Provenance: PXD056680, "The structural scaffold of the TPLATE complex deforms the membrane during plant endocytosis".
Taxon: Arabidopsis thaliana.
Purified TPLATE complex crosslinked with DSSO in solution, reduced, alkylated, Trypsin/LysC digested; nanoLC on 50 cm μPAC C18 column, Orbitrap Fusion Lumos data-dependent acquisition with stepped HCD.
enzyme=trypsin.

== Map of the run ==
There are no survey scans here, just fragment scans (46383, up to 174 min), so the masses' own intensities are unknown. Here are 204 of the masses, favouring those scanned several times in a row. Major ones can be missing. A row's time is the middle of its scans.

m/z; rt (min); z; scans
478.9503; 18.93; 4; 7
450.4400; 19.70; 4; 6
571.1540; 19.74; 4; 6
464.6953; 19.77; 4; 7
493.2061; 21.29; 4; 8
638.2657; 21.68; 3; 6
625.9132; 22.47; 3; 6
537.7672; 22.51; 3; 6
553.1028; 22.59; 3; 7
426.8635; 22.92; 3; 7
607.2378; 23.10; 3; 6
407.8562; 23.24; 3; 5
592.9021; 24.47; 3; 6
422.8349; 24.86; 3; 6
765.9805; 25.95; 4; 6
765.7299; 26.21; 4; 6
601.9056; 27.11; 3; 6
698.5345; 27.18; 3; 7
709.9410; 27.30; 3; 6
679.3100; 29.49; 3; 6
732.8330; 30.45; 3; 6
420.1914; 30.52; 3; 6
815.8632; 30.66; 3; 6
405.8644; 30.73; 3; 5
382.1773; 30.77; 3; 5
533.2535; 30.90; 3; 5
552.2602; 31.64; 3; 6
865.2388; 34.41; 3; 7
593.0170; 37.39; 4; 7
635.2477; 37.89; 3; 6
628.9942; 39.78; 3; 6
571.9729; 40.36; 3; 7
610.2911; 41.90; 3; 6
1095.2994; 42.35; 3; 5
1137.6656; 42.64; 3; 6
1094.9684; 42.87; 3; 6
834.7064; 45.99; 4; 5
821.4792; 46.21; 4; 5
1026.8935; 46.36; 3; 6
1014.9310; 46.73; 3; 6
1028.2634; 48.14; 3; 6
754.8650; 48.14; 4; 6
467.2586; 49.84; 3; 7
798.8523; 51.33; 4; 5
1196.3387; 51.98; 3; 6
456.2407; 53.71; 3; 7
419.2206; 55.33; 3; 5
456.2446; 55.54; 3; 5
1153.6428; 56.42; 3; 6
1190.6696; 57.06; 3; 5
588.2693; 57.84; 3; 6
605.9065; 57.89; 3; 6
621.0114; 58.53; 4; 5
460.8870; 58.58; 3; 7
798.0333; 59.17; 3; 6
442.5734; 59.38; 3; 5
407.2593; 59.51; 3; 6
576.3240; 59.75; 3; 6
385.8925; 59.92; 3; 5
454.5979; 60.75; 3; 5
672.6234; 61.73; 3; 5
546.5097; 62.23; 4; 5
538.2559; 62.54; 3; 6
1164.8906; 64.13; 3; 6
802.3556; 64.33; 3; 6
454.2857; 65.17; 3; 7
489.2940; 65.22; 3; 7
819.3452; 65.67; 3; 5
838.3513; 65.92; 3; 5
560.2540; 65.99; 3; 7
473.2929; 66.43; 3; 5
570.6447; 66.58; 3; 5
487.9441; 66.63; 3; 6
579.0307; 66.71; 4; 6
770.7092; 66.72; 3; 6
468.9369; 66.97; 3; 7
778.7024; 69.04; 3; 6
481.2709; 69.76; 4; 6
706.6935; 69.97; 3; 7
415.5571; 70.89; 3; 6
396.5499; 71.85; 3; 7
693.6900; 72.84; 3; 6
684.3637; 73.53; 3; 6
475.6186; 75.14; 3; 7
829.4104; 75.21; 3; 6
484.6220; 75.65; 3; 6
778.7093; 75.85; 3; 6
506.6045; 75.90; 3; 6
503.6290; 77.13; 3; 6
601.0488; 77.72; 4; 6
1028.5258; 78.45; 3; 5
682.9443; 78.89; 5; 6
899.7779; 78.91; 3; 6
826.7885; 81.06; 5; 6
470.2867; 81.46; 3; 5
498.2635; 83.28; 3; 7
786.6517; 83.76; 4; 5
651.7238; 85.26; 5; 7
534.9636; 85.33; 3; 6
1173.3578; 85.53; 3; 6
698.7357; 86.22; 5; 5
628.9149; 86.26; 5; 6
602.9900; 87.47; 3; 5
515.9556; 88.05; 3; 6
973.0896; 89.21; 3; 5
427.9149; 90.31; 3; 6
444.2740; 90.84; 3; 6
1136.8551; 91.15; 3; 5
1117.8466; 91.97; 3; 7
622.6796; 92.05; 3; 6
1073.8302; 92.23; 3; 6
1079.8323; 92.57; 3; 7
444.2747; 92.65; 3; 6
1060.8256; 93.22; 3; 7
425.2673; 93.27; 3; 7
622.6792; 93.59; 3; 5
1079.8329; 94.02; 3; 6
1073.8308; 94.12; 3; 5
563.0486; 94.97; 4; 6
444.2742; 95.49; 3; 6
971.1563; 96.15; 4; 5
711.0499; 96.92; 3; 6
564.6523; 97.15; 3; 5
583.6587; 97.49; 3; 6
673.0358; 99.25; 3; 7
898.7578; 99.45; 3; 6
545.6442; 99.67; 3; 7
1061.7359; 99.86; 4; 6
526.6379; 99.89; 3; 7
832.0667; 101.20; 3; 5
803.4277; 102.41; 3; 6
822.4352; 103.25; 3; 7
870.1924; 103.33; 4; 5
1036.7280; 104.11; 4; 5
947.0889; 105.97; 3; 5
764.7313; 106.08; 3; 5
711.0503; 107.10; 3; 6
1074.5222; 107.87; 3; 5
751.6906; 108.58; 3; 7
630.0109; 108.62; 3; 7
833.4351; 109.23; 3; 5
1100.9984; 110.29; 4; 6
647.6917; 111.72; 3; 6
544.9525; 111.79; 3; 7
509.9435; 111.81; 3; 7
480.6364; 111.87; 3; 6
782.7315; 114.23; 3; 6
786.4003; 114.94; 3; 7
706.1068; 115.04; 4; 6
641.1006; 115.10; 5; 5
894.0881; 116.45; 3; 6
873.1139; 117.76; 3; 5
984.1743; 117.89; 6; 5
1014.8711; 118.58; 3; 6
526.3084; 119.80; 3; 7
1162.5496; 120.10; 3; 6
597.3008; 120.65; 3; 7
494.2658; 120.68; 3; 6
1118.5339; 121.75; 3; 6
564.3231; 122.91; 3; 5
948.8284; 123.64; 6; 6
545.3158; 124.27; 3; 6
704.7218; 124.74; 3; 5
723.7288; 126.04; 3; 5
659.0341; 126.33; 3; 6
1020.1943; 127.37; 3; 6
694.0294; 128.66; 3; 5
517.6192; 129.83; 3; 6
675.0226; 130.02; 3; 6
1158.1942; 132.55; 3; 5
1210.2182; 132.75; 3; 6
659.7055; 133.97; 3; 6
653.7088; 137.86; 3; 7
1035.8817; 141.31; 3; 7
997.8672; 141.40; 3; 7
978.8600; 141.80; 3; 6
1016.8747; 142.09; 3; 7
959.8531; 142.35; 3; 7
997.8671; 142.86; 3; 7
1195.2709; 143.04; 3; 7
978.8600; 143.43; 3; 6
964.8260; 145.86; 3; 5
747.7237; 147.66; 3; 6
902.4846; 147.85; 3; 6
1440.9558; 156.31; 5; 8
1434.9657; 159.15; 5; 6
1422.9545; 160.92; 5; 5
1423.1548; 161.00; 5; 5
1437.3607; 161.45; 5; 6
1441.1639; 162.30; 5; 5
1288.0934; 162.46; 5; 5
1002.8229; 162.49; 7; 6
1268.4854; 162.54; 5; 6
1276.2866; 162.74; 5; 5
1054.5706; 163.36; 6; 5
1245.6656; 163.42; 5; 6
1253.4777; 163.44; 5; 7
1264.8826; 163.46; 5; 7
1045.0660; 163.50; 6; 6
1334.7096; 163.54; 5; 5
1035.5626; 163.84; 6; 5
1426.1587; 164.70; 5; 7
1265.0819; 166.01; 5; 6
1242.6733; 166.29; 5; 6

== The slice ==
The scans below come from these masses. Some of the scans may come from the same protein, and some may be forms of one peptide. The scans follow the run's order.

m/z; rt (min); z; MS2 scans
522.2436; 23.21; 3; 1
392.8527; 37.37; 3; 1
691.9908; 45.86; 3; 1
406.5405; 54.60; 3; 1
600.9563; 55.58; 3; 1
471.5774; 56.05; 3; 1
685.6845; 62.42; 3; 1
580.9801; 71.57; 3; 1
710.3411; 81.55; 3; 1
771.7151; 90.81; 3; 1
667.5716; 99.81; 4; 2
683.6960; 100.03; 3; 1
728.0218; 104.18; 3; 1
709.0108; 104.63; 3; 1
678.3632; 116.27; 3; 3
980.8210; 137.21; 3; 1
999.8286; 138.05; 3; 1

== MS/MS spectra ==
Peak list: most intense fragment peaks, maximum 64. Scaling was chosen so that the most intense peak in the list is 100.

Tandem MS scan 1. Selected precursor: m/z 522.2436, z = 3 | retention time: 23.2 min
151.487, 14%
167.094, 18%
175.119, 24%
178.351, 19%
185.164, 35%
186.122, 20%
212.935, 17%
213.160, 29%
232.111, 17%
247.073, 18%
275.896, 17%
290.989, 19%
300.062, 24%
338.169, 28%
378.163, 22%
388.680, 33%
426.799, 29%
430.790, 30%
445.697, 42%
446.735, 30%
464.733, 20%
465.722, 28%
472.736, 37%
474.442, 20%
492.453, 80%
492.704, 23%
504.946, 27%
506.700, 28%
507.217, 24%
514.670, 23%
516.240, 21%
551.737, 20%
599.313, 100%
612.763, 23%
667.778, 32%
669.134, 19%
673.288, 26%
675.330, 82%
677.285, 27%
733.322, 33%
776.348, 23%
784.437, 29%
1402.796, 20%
Annotated peaks: y6 675.330 | y6²⁺ 338.169 | y12²⁺ 733.322 | b2 +VL 213.160 | b6 776.348 | b6²⁺ 388.680 | b7²⁺ +N 445.697 | b9²⁺ +PD 551.737 | y11-H2O²⁺ 667.778 | a2 185.164 | prec-H2O³⁺ 516.240
ID: VLEHC(cam)HNPDTQSK - 0.90

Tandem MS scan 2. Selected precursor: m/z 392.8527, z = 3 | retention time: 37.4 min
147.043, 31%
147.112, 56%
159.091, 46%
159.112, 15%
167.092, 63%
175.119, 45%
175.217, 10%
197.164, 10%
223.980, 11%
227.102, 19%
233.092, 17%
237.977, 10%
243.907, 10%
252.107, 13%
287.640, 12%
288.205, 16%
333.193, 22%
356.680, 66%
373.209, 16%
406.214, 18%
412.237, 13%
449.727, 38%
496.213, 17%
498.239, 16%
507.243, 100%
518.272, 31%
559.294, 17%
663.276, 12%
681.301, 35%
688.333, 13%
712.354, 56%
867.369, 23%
Annotated peaks: y1 +K 147.112 | y2 +W 333.193 | y4 +GQ 518.272 | y5 +H(cam) 712.354 | y5²⁺ 356.680 | y6²⁺ +V 406.214 | y7²⁺ +S 449.727 | y8²⁺ +D 507.243 | y8-H2O²⁺ 498.239 | H(cam)G internal 252.107 | DSVH(cam) internal 496.213 | imm(W) 159.091
ID: YDSVH(cam)GQWK - 0.75

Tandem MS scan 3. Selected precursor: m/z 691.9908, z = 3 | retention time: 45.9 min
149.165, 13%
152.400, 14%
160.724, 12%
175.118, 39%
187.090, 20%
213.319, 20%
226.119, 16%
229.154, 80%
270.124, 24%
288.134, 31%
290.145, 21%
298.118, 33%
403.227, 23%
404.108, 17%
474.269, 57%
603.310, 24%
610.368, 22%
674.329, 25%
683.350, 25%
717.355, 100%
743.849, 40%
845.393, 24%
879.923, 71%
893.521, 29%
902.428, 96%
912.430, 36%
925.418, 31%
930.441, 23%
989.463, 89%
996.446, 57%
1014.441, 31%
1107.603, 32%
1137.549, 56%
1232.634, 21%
Annotated peaks: y1 +R 175.118 | y2 +D 290.145 | y3 +I 403.227 | y4 +A 474.269 | y5 +E 603.310 | y6 +N 717.355 | y8 +GQ 902.428 | y9 +S 989.463 | y16²⁺ 743.849 | y19²⁺ +GSK 879.923 | b2-H2O 298.118 | b10-H2O 925.418 | b11-H2O 996.446 | a2 288.134
ID: EWGSKPGSGGAASGQNEAIDR - 0.99

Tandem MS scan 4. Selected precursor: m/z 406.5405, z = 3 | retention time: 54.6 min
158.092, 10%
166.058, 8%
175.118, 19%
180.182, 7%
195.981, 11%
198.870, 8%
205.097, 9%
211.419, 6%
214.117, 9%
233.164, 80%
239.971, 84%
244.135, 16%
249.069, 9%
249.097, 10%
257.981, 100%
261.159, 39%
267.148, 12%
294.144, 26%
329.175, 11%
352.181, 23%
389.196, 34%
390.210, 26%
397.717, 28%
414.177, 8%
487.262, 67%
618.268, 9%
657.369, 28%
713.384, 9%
Annotated peaks: y1 +R 175.118 | y3 +SQ 390.210 | y4 +P 487.262 | y4²⁺ 244.135 | y6 +GL 657.369 | y7²⁺ +H 397.717 | b5 618.268 | y1-NH3 158.092 | a2 267.148 | FEH internal 414.177
ID: FFEHGLPSQR - 0.99

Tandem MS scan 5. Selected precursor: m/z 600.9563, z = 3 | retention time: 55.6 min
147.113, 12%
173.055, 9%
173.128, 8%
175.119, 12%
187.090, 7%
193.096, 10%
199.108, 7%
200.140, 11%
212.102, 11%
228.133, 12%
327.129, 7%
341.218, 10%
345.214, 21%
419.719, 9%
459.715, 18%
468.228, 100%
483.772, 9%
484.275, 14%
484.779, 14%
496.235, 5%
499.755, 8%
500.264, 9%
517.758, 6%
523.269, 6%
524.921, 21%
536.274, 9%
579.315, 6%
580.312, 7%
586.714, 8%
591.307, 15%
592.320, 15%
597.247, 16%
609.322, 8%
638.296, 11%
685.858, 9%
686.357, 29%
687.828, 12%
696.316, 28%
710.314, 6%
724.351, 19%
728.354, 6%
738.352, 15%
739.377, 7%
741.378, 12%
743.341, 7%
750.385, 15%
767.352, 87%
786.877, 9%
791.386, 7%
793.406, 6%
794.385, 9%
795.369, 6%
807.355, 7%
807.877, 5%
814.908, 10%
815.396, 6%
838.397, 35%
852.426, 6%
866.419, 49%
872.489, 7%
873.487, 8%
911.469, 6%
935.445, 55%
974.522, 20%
Annotated peaks: y1 +K 147.113 | y3 +PT 345.214 | y5 +YT 609.322 | y6 +D 724.351 | y7 +N 838.397 | y8 +P 935.445 | y8²⁺ 468.228 | y9²⁺ +V 517.758 | b5 597.247 | b6 +V 696.316 | b7 +A 767.352 | b8 +V 866.419 | y5-H2O 591.307 | y8-NH3²⁺ 459.715 | TP internal 199.108 | PN internal 212.102 | PND internal 327.129
ID: AC(cam)VHEVAVPNDYTPTK - 0.98

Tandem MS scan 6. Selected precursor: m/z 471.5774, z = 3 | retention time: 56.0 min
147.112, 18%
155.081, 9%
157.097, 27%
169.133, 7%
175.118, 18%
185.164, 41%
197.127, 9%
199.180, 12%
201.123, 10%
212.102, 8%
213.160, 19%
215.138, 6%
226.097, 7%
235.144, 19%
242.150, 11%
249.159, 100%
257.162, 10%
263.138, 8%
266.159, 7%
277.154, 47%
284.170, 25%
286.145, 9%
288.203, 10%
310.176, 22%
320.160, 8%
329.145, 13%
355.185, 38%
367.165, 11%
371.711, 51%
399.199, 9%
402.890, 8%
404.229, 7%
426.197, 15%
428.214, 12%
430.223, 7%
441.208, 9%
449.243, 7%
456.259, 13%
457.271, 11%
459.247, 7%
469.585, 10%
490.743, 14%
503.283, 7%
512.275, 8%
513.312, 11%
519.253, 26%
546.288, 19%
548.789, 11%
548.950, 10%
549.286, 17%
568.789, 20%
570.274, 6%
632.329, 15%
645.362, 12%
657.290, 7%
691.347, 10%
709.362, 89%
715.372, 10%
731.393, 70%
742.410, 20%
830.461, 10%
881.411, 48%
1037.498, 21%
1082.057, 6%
Annotated peaks: y1 +K 147.112 | y2 +H 284.170 | y3 +D 399.199 | y6 +PNV 709.362 | y6²⁺ 355.185 | y8 +GD 881.411 | y8²⁺ 441.208 | y9²⁺ +V 490.743 | y10 +G 1037.498 | y10²⁺ 519.253 | y11²⁺ +V 568.789 | b2 +LY 277.154 | y2-H2O 266.159 | y6-H2O 691.347 | a2 249.159 | VG internal 157.097 | PN internal 212.102 | YV-CO internal 235.144 | YV internal 263.138 | YVG internal 320.160 | NVD internal 329.145 | DPNV internal 426.197
ID: LYVGVGDPNVDHK - 0.99

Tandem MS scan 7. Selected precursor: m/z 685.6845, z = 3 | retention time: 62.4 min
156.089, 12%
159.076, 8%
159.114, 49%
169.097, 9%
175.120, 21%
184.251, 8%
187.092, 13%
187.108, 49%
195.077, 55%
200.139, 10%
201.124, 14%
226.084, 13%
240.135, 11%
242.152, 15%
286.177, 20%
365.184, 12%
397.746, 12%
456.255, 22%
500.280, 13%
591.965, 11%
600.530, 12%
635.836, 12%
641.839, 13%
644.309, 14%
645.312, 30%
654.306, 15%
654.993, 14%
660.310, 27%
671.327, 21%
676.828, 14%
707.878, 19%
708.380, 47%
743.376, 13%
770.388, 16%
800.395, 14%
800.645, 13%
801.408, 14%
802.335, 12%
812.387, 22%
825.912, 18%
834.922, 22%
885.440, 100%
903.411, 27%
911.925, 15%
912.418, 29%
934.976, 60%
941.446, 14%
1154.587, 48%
Annotated peaks: y1 +R 175.120 | y4 +PID 500.280 | y6 +EN 743.376 | y10 1154.587 | y11²⁺ +K 641.839 | y13²⁺ +E(cam)A 770.388 | y14²⁺ +E 834.922 | y15²⁺ +T 885.440 | y16²⁺ +V 934.976 | b2 +SV 187.108 | b3 +V 286.177 | y14-H2O²⁺ 825.912 | b2-H2O 169.097 | a2 159.114 | AK internal 200.139 | VT internal 201.124
ID: SVVTEE(cam)AKPNSIENPIDR - 0.45; else SVVTEEAK(cam)PNSIENPIDR - 0.15; else SVVTE(cam)EAKPNSIENPIDR - 0.10
The fragments leave the site open.

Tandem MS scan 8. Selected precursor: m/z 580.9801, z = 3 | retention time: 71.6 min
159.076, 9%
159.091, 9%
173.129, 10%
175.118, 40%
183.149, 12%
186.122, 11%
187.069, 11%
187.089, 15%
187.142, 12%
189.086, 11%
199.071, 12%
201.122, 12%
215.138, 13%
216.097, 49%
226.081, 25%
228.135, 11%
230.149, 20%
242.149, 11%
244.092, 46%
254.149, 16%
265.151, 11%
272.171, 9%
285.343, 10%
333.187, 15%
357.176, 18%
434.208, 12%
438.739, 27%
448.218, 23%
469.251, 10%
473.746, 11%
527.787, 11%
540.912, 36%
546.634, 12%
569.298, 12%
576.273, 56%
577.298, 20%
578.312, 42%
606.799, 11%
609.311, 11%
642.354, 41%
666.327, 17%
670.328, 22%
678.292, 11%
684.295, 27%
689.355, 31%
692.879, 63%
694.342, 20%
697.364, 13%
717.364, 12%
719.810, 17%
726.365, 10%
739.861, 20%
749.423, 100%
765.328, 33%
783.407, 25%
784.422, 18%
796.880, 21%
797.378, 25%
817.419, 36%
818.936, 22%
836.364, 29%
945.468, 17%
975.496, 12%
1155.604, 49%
Annotated peaks: y1 +R 175.118 | y3 +SA 333.187 | y4 +D 448.218 | y5 +Q 576.273 | y6 +L 689.355 | y7 +Q 817.419 | y8 +Q 945.468 | y10 +PL 1155.604 | y10²⁺ 578.312 | y11²⁺ +K 642.354 | y12²⁺ +T 692.879 | y13²⁺ +L 749.423 | b2 +NE 244.092 | b3 +L 357.176 | b2-H2O 226.081 | b5-NH3 569.298 | a2 216.097 | SA internal 159.076 | LT-CO internal 187.142 | LT internal 215.138 | TK internal 230.149 | LQ internal 242.149
ID: NELTKPLQQLQDSAR - 0.99

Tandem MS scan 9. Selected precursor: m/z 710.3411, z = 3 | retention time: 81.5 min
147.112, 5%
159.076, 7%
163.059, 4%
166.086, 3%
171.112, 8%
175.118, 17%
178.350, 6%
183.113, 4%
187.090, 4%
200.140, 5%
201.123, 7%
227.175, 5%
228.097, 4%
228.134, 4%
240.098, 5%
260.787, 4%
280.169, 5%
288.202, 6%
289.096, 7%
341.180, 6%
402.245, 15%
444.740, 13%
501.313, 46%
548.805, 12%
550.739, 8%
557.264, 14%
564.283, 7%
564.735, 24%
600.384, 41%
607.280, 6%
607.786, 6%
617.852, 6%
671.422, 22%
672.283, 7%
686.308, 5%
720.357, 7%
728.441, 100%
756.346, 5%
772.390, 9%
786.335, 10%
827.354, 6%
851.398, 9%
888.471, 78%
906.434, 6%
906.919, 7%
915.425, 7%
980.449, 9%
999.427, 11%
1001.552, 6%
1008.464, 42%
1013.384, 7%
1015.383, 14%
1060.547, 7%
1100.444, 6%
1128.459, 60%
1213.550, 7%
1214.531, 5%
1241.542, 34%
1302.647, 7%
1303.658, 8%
Annotated peaks: y1 +R 175.118 | y2 +I 288.202 | y3 +N 402.245 | y4 +V 501.313 | y5 +V 600.384 | y6 +A 671.422 | y7 +G 728.441 | y8 +C(cam) 888.471 | y8²⁺ 444.740 | y9 +I 1001.552 | y12 +GDE 1302.647 | y13²⁺ +H 720.357 | y15²⁺ +FD 851.398 | y16²⁺ +Q 915.425 | y18²⁺ +GE 1008.464 | b2 +IG 171.112 | b9 999.427 | b10 +E 1128.459 | b10²⁺ 564.735 | b11 +I 1241.542 | y16-H2O²⁺ 906.434 | y16-NH3²⁺ 906.919 | b5-H2O 557.264 | a11 1213.550 | NI-CO internal 200.140 | NI internal 228.134 | C(cam)GA internal 289.096 | y12 13C 1303.658
ID: IGEQFDHGDEIC(cam)GAVVNIR - 0.99

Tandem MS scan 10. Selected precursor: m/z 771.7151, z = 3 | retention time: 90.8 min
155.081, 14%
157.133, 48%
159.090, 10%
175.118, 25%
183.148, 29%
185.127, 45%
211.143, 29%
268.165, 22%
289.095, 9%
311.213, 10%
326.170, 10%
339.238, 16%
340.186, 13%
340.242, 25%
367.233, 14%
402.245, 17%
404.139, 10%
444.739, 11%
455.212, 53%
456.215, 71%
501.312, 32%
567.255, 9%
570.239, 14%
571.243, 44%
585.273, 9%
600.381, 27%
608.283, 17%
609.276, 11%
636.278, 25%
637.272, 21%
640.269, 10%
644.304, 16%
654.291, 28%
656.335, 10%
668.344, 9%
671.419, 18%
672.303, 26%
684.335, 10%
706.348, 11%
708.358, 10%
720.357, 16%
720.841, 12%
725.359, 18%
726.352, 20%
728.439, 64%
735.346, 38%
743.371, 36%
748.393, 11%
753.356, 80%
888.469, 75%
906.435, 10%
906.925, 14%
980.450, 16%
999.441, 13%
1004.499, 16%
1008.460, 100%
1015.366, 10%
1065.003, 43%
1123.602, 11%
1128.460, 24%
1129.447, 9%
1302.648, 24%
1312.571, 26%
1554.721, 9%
Relative to scan 9, this peptide measures about 184.12 Da heavier. Shared peaks include that scan's y5, y6, y7, y8, y8²⁺, y12, y13²⁺ and y18²⁺. Shifted by that mass: scan 9's b10 to 1312.571 (b12 here).
Annotated peaks: y1 +R 175.118 | y3 +NI 402.245 | y4 +V 501.312 | y5 +V 600.381 | y6 +A 671.419 | y7 +G 728.439 | y8 +C(cam) 888.469 | y8²⁺ 444.739 | y12 1302.648 | y13²⁺ +H 720.357 | y14 +D 1554.721 | y18²⁺ 1008.460 | y19²⁺ +I 1065.003 | b2 +AL 185.127 | b12 1312.571 | y16-H2O²⁺ 906.435 | a2 157.133 | C(cam)GA internal 289.095
ID: ALIGEQFDHGDEIC(cam)GAVVNIR - 0.99

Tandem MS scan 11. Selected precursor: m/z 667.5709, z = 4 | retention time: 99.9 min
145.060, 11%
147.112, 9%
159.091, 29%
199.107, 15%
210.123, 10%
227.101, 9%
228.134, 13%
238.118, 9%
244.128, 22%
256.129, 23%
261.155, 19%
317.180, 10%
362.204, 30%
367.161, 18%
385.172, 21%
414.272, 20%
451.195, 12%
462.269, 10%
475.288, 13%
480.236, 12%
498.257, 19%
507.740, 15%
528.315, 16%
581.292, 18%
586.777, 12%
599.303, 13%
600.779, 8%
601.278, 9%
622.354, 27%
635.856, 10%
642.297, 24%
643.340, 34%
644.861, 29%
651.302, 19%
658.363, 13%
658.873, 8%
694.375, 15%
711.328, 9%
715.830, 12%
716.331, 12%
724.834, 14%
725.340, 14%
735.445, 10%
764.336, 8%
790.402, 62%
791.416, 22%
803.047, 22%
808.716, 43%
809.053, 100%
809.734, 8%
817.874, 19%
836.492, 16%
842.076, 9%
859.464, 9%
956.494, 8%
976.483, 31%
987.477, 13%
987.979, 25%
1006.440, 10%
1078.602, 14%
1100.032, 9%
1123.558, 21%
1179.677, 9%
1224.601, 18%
Annotated peaks: y1 +K 147.112 | y4 +PAV 414.272 | y5 +N 528.315 | y6 +D 643.340 | y7 +F 790.402 | y8 +W 976.483 | y9 +F 1123.558 | y10 +T 1224.601 | y16²⁺ 987.477 | y20³⁺ 808.716 | b2 +SG 145.060 | b3 +V 244.128 | y8-NH3²⁺ 480.236 | PESH internal 451.195 | imm(W) 159.091 | y20³⁺ 13C 809.053 | y16²⁺ 13C 987.979
ID: SGVPESHPLEHSWTFWFDNPAVK - 0.99

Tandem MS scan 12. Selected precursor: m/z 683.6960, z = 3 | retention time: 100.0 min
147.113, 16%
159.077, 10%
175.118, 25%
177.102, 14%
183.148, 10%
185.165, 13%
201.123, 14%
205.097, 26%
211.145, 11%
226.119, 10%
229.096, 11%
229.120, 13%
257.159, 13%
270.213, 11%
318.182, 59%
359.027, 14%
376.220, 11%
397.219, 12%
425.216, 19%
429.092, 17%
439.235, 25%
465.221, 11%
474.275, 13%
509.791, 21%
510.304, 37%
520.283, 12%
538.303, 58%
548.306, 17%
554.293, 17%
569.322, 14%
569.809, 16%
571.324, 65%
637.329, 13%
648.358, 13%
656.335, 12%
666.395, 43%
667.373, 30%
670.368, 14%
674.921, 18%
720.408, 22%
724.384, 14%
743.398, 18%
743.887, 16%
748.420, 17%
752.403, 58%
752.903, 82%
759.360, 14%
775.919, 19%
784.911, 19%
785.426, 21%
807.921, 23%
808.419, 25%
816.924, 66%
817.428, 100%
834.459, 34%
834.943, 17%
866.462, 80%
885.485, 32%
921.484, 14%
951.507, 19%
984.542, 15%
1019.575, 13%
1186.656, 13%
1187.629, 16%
Annotated peaks: y1 +K 147.113 | y3 +TQ 376.220 | y5 +TA 548.306 | y7 +SI 748.420 | y8 +H 885.485 | y9 +V 984.542 | y11 +TT 1186.656 | y14²⁺ +GLM(ox) 752.403 | y15²⁺ +E 816.924 | y16²⁺ +V 866.462 | y18²⁺ +GI 951.507 | b2 +FG 205.097 | b3 +I 318.182 | y2-H2O 257.159 | y14-H2O²⁺ 743.398 | y14-NH3²⁺ 743.887 | y15-H2O²⁺ 807.921 | y15-NH3²⁺ 808.419 | y16-CH4SO²⁺ 834.459 | a2 177.102 | TVHS internal 425.216 | TTVH internal 439.235 | y14²⁺ 13C 752.903 | y15²⁺ 13C 817.428
ID: FGIVEGLM(ox)TTVHSITATQK - 0.99

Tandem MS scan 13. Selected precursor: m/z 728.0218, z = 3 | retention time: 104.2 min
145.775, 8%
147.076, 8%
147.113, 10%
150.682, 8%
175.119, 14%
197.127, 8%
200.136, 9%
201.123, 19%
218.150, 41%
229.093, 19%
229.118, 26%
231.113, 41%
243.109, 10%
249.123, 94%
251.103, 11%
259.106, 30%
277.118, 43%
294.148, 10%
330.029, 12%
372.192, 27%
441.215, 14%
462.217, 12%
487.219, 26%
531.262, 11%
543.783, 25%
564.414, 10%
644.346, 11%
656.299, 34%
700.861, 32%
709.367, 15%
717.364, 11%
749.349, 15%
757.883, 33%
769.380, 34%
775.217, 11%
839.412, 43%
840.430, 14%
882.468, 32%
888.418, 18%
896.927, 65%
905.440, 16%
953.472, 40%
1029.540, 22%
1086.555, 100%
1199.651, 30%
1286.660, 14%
Annotated peaks: y1 +K 147.113 | y2 +A 218.150 | y4 +ED 462.217 | y5 +H(cam) 656.299 | y6 +I 769.380 | y7 +I 882.468 | y8 +F 1029.540 | y9 +G 1086.555 | y9²⁺ 543.783 | y10 +I 1199.651 | y12²⁺ +NS 700.861 | y13²⁺ +N 757.883 | y14²⁺ +Y 839.412 | y15²⁺ +D 896.927 | y16²⁺ +L 953.472 | b2 +EF 277.118 | y2-NH3 201.123 | y15-NH3²⁺ 888.418 | b2-H2O 259.106 | b3-H2O 372.192 | b4-H2O 487.219 | a2 249.123 | NN internal 229.093 | LD internal 229.118
ID: EFLDYNNSIGFIIH(cam)EDAK - 0.75

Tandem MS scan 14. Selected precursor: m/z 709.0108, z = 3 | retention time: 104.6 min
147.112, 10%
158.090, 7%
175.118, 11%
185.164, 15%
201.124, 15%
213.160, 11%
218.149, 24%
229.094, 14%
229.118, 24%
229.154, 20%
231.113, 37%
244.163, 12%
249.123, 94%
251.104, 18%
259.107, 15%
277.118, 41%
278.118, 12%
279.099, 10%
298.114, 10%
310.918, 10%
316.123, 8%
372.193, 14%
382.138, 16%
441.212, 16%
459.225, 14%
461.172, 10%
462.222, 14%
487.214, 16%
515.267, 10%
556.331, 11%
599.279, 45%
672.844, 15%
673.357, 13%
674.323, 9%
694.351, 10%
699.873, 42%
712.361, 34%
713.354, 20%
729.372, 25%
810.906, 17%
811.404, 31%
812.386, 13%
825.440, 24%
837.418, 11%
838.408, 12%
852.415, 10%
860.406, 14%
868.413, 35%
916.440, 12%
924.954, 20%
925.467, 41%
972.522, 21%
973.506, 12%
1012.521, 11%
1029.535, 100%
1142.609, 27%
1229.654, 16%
Annotated peaks: y1 +K 147.112 | y2 +A 218.149 | y4 +ED 462.222 | y5 +H 599.279 | y6 +I 712.361 | y7 +I 825.440 | y8 +F 972.522 | y9 +G 1029.535 | y9²⁺ 515.267 | y10 +I 1142.609 | y11 +S 1229.654 | y13²⁺ +NN 729.372 | y14²⁺ +Y 810.906 | y15²⁺ +D 868.413 | y16²⁺ +L 924.954 | b2 +EF 277.118 | y2-NH3 201.124 | y6-H2O 694.351 | y9-NH3 1012.521 | y16-NH3²⁺ 916.440 | b2-H2O 259.107 | b3-H2O 372.193 | b4-H2O 487.214 | a2 249.123 | NN internal 229.094 | LD internal 229.118 | DY-CO internal 251.104 | DY internal 279.099 | NNS-H2O internal 298.114 | NNS internal 316.123 | HED internal 382.138 | y14²⁺ 13C 811.404
ID: EFLDYNNSIGFIIHEDAK - 0.99

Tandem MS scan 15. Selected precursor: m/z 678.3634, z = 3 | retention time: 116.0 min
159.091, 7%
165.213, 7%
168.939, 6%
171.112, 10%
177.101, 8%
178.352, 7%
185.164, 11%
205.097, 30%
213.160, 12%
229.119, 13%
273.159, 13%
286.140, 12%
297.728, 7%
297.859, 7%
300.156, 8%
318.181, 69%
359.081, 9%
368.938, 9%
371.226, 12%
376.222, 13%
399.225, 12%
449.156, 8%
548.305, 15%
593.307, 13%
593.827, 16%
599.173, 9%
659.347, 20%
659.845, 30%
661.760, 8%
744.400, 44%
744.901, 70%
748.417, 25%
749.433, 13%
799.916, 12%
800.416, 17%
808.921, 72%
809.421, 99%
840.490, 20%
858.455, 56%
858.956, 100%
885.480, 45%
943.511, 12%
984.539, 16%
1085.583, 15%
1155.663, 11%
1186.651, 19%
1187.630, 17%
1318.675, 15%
Compared with scan 12, this peptide measures about 16.00 Da lighter. The peaks in common include scan 12's b2, b3, y3, y5, y7, y8, y9 and y11. Shifted by that mass, divided by the ion's charge: scan 12's y14²⁺ to 744.400, y15²⁺ to 808.921, y16²⁺ to 858.455, y18²⁺ to 943.511.
Annotated peaks: y3 +TQK 376.222 | y5 +TA 548.305 | y7 +SI 748.417 | y8 +H 885.480 | y9 +V 984.539 | y10 +T 1085.583 | y11 +T 1186.651 | y11²⁺ 593.827 | y12²⁺ +M 659.347 | y14²⁺ +GL 744.400 | y15²⁺ +E 808.921 | y16²⁺ +V 858.455 | y18²⁺ +GI 943.511 | b2 +FG 205.097 | b3 +I 318.181 | y15-H2O²⁺ 799.916 | y15-NH3²⁺ 800.416 | a2 177.101 | GI internal 171.112 | IV-CO internal 185.164 | IV internal 213.160 | VE internal 229.119 | VEG internal 286.140 | EGL internal 300.156 | GIVE internal 399.225 | y12²⁺ 13C 659.845 | y14²⁺ 13C 744.901 | y15²⁺ 13C 809.421 | y16²⁺ 13C 858.956
ID: FGIVEGLMTTVHSITATQK - 0.99

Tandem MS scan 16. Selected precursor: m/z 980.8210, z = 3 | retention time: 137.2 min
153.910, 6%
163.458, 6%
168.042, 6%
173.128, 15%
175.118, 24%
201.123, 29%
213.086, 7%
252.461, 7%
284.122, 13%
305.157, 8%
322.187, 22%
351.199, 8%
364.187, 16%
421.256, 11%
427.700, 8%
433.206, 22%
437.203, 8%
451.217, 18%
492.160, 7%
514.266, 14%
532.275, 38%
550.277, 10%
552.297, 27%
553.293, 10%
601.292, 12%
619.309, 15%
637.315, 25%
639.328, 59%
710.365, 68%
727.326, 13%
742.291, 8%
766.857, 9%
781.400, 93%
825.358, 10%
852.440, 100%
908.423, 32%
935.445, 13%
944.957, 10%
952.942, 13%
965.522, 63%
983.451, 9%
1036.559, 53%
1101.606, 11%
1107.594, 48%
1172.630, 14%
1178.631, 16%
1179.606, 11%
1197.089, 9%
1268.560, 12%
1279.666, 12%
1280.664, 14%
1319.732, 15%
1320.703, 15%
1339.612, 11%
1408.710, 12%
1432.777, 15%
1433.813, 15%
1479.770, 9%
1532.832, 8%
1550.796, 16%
Annotated peaks: y1 +R 175.118 | y2 +F 322.187 | y3 +V 421.256 | y4 +M 552.297 | y5 +S 639.328 | y6 +A 710.365 | y7 +A 781.400 | y8 +A 852.440 | y9 +L 965.522 | y10 +A 1036.559 | y11 +A 1107.594 | y12 +A 1178.631 | y13 +T 1279.666 | y14 +E 1408.710 | y15 +A 1479.770 | y16 +A 1550.796 | b2 +TV 201.123 | b3 +Y 364.187 | b4 +S 451.217 | b6 +VS 637.315 | b9 +PSN 935.445 | y2-NH3 305.157 | b4-H2O 433.206 | b5-H2O 532.275 | b6-H2O 619.309 | a2 173.128 | YSVS internal 437.203 | y13 13C 1280.664
ID: TVYSVSPSNPGSDVAAETAAALAAASMVFR - 0.99

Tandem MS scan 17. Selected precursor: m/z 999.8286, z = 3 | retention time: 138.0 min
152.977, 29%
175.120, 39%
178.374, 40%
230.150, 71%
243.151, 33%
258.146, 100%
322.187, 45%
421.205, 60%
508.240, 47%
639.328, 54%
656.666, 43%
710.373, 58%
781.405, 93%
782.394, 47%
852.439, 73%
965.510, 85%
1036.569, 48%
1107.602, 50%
Annotated peaks: y1 +R 175.120 | y2 +F 322.187 | y5 +SMV 639.328 | y6 +A 710.373 | y7 +A 781.405 | y8 +A 852.439 | y9 +L 965.510 | y10 +A 1036.569 | y11 +A 1107.602 | b2 +(cam)-TV 258.146 | b3 +Y 421.205 | b4 +S 508.240 | a2 230.150
ID: (cam)-TVYSVSPSNPGSDVAAETAAALAAASMVFR - 0.40

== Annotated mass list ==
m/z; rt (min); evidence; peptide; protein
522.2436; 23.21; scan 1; VLEHC(cam)HNPDTQSK; PUM-HD domain-containing protein (A0A5S9X2I2)
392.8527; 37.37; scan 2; YDSVH(cam)GQWK (uncertain); GAPC1 (or a close relative), if the peptide is right
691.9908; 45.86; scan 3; EWGSKPGSGGAASGQNEAIDR; hypothetical protein (A0A7G2EEZ1)
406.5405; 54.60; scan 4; FFEHGLPSQR; PUM-HD domain-containing protein (A0A5S9X2I2)
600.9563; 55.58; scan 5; AC(cam)VHEVAVPNDYTPTK; HEN2
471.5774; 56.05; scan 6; LYVGVGDPNVDHK; Endoglucanase (A0A5S9WTR0)
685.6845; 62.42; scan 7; SVVTEE(cam)AKPNSIENPIDR (only a guess); EIF4E1, if the peptide is right
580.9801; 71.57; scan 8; NELTKPLQQLQDSAR; HEN2
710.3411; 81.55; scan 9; IGEQFDHGDEIC(cam)GAVVNIR; EIF4E1
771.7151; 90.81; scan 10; ALIGEQFDHGDEIC(cam)GAVVNIR; EIF4E1
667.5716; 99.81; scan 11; SGVPESHPLEHSWTFWFDNPAVK; EIF4E1
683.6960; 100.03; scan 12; FGIVEGLM(ox)TTVHSITATQK; GAPC1 (or a close relative)
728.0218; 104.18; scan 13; EFLDYNNSIGFIIH(cam)EDAK (uncertain); EIF4E1, if the peptide is right
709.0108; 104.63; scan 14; EFLDYNNSIGFIIHEDAK; EIF4E1
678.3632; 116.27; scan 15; FGIVEGLMTTVHSITATQK; GAPC1 (or a close relative)
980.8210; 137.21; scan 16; TVYSVSPSNPGSDVAAETAAALAAASMVFR; Endoglucanase (A0A5S9WTR0)
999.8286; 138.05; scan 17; (cam)-TVYSVSPSNPGSDVAAETAAALAAASMVFR (only a guess); Endoglucanase (A0A5S9WTR0), if the peptide is right

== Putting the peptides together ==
- Scans 1 and 4: 2 peptides of PUM-HD domain-containing protein (C24_LOCUS9168, A0A5S9X2I2). These scans cover residues 683-692 and 791-803 of its 986 residues.
- Scans 5 and 8: 2 peptides of DExH-box ATP-dependent RNA helicase DExH10 (HEN2, Q9ZVW2). These scans cover residues 42-57 and 878-892 of its 995 residues.
- Scans 6 and 16: 2 peptides of Endoglucanase (C24_LOCUS6067, A0A5S9WTR0). These scans cover residues 132-144 and 157-186 of its 484 residues. Scan 17 may belong here too.
- Scans 9, 10, 11 and 14: 4 peptides of Eukaryotic translation initiation factor 4E-1 (EIF4E1, O23252). These scans cover residues 54-76, 158-178 and 206-223 of its 235 residues. Scans 7 and 13 may belong here too.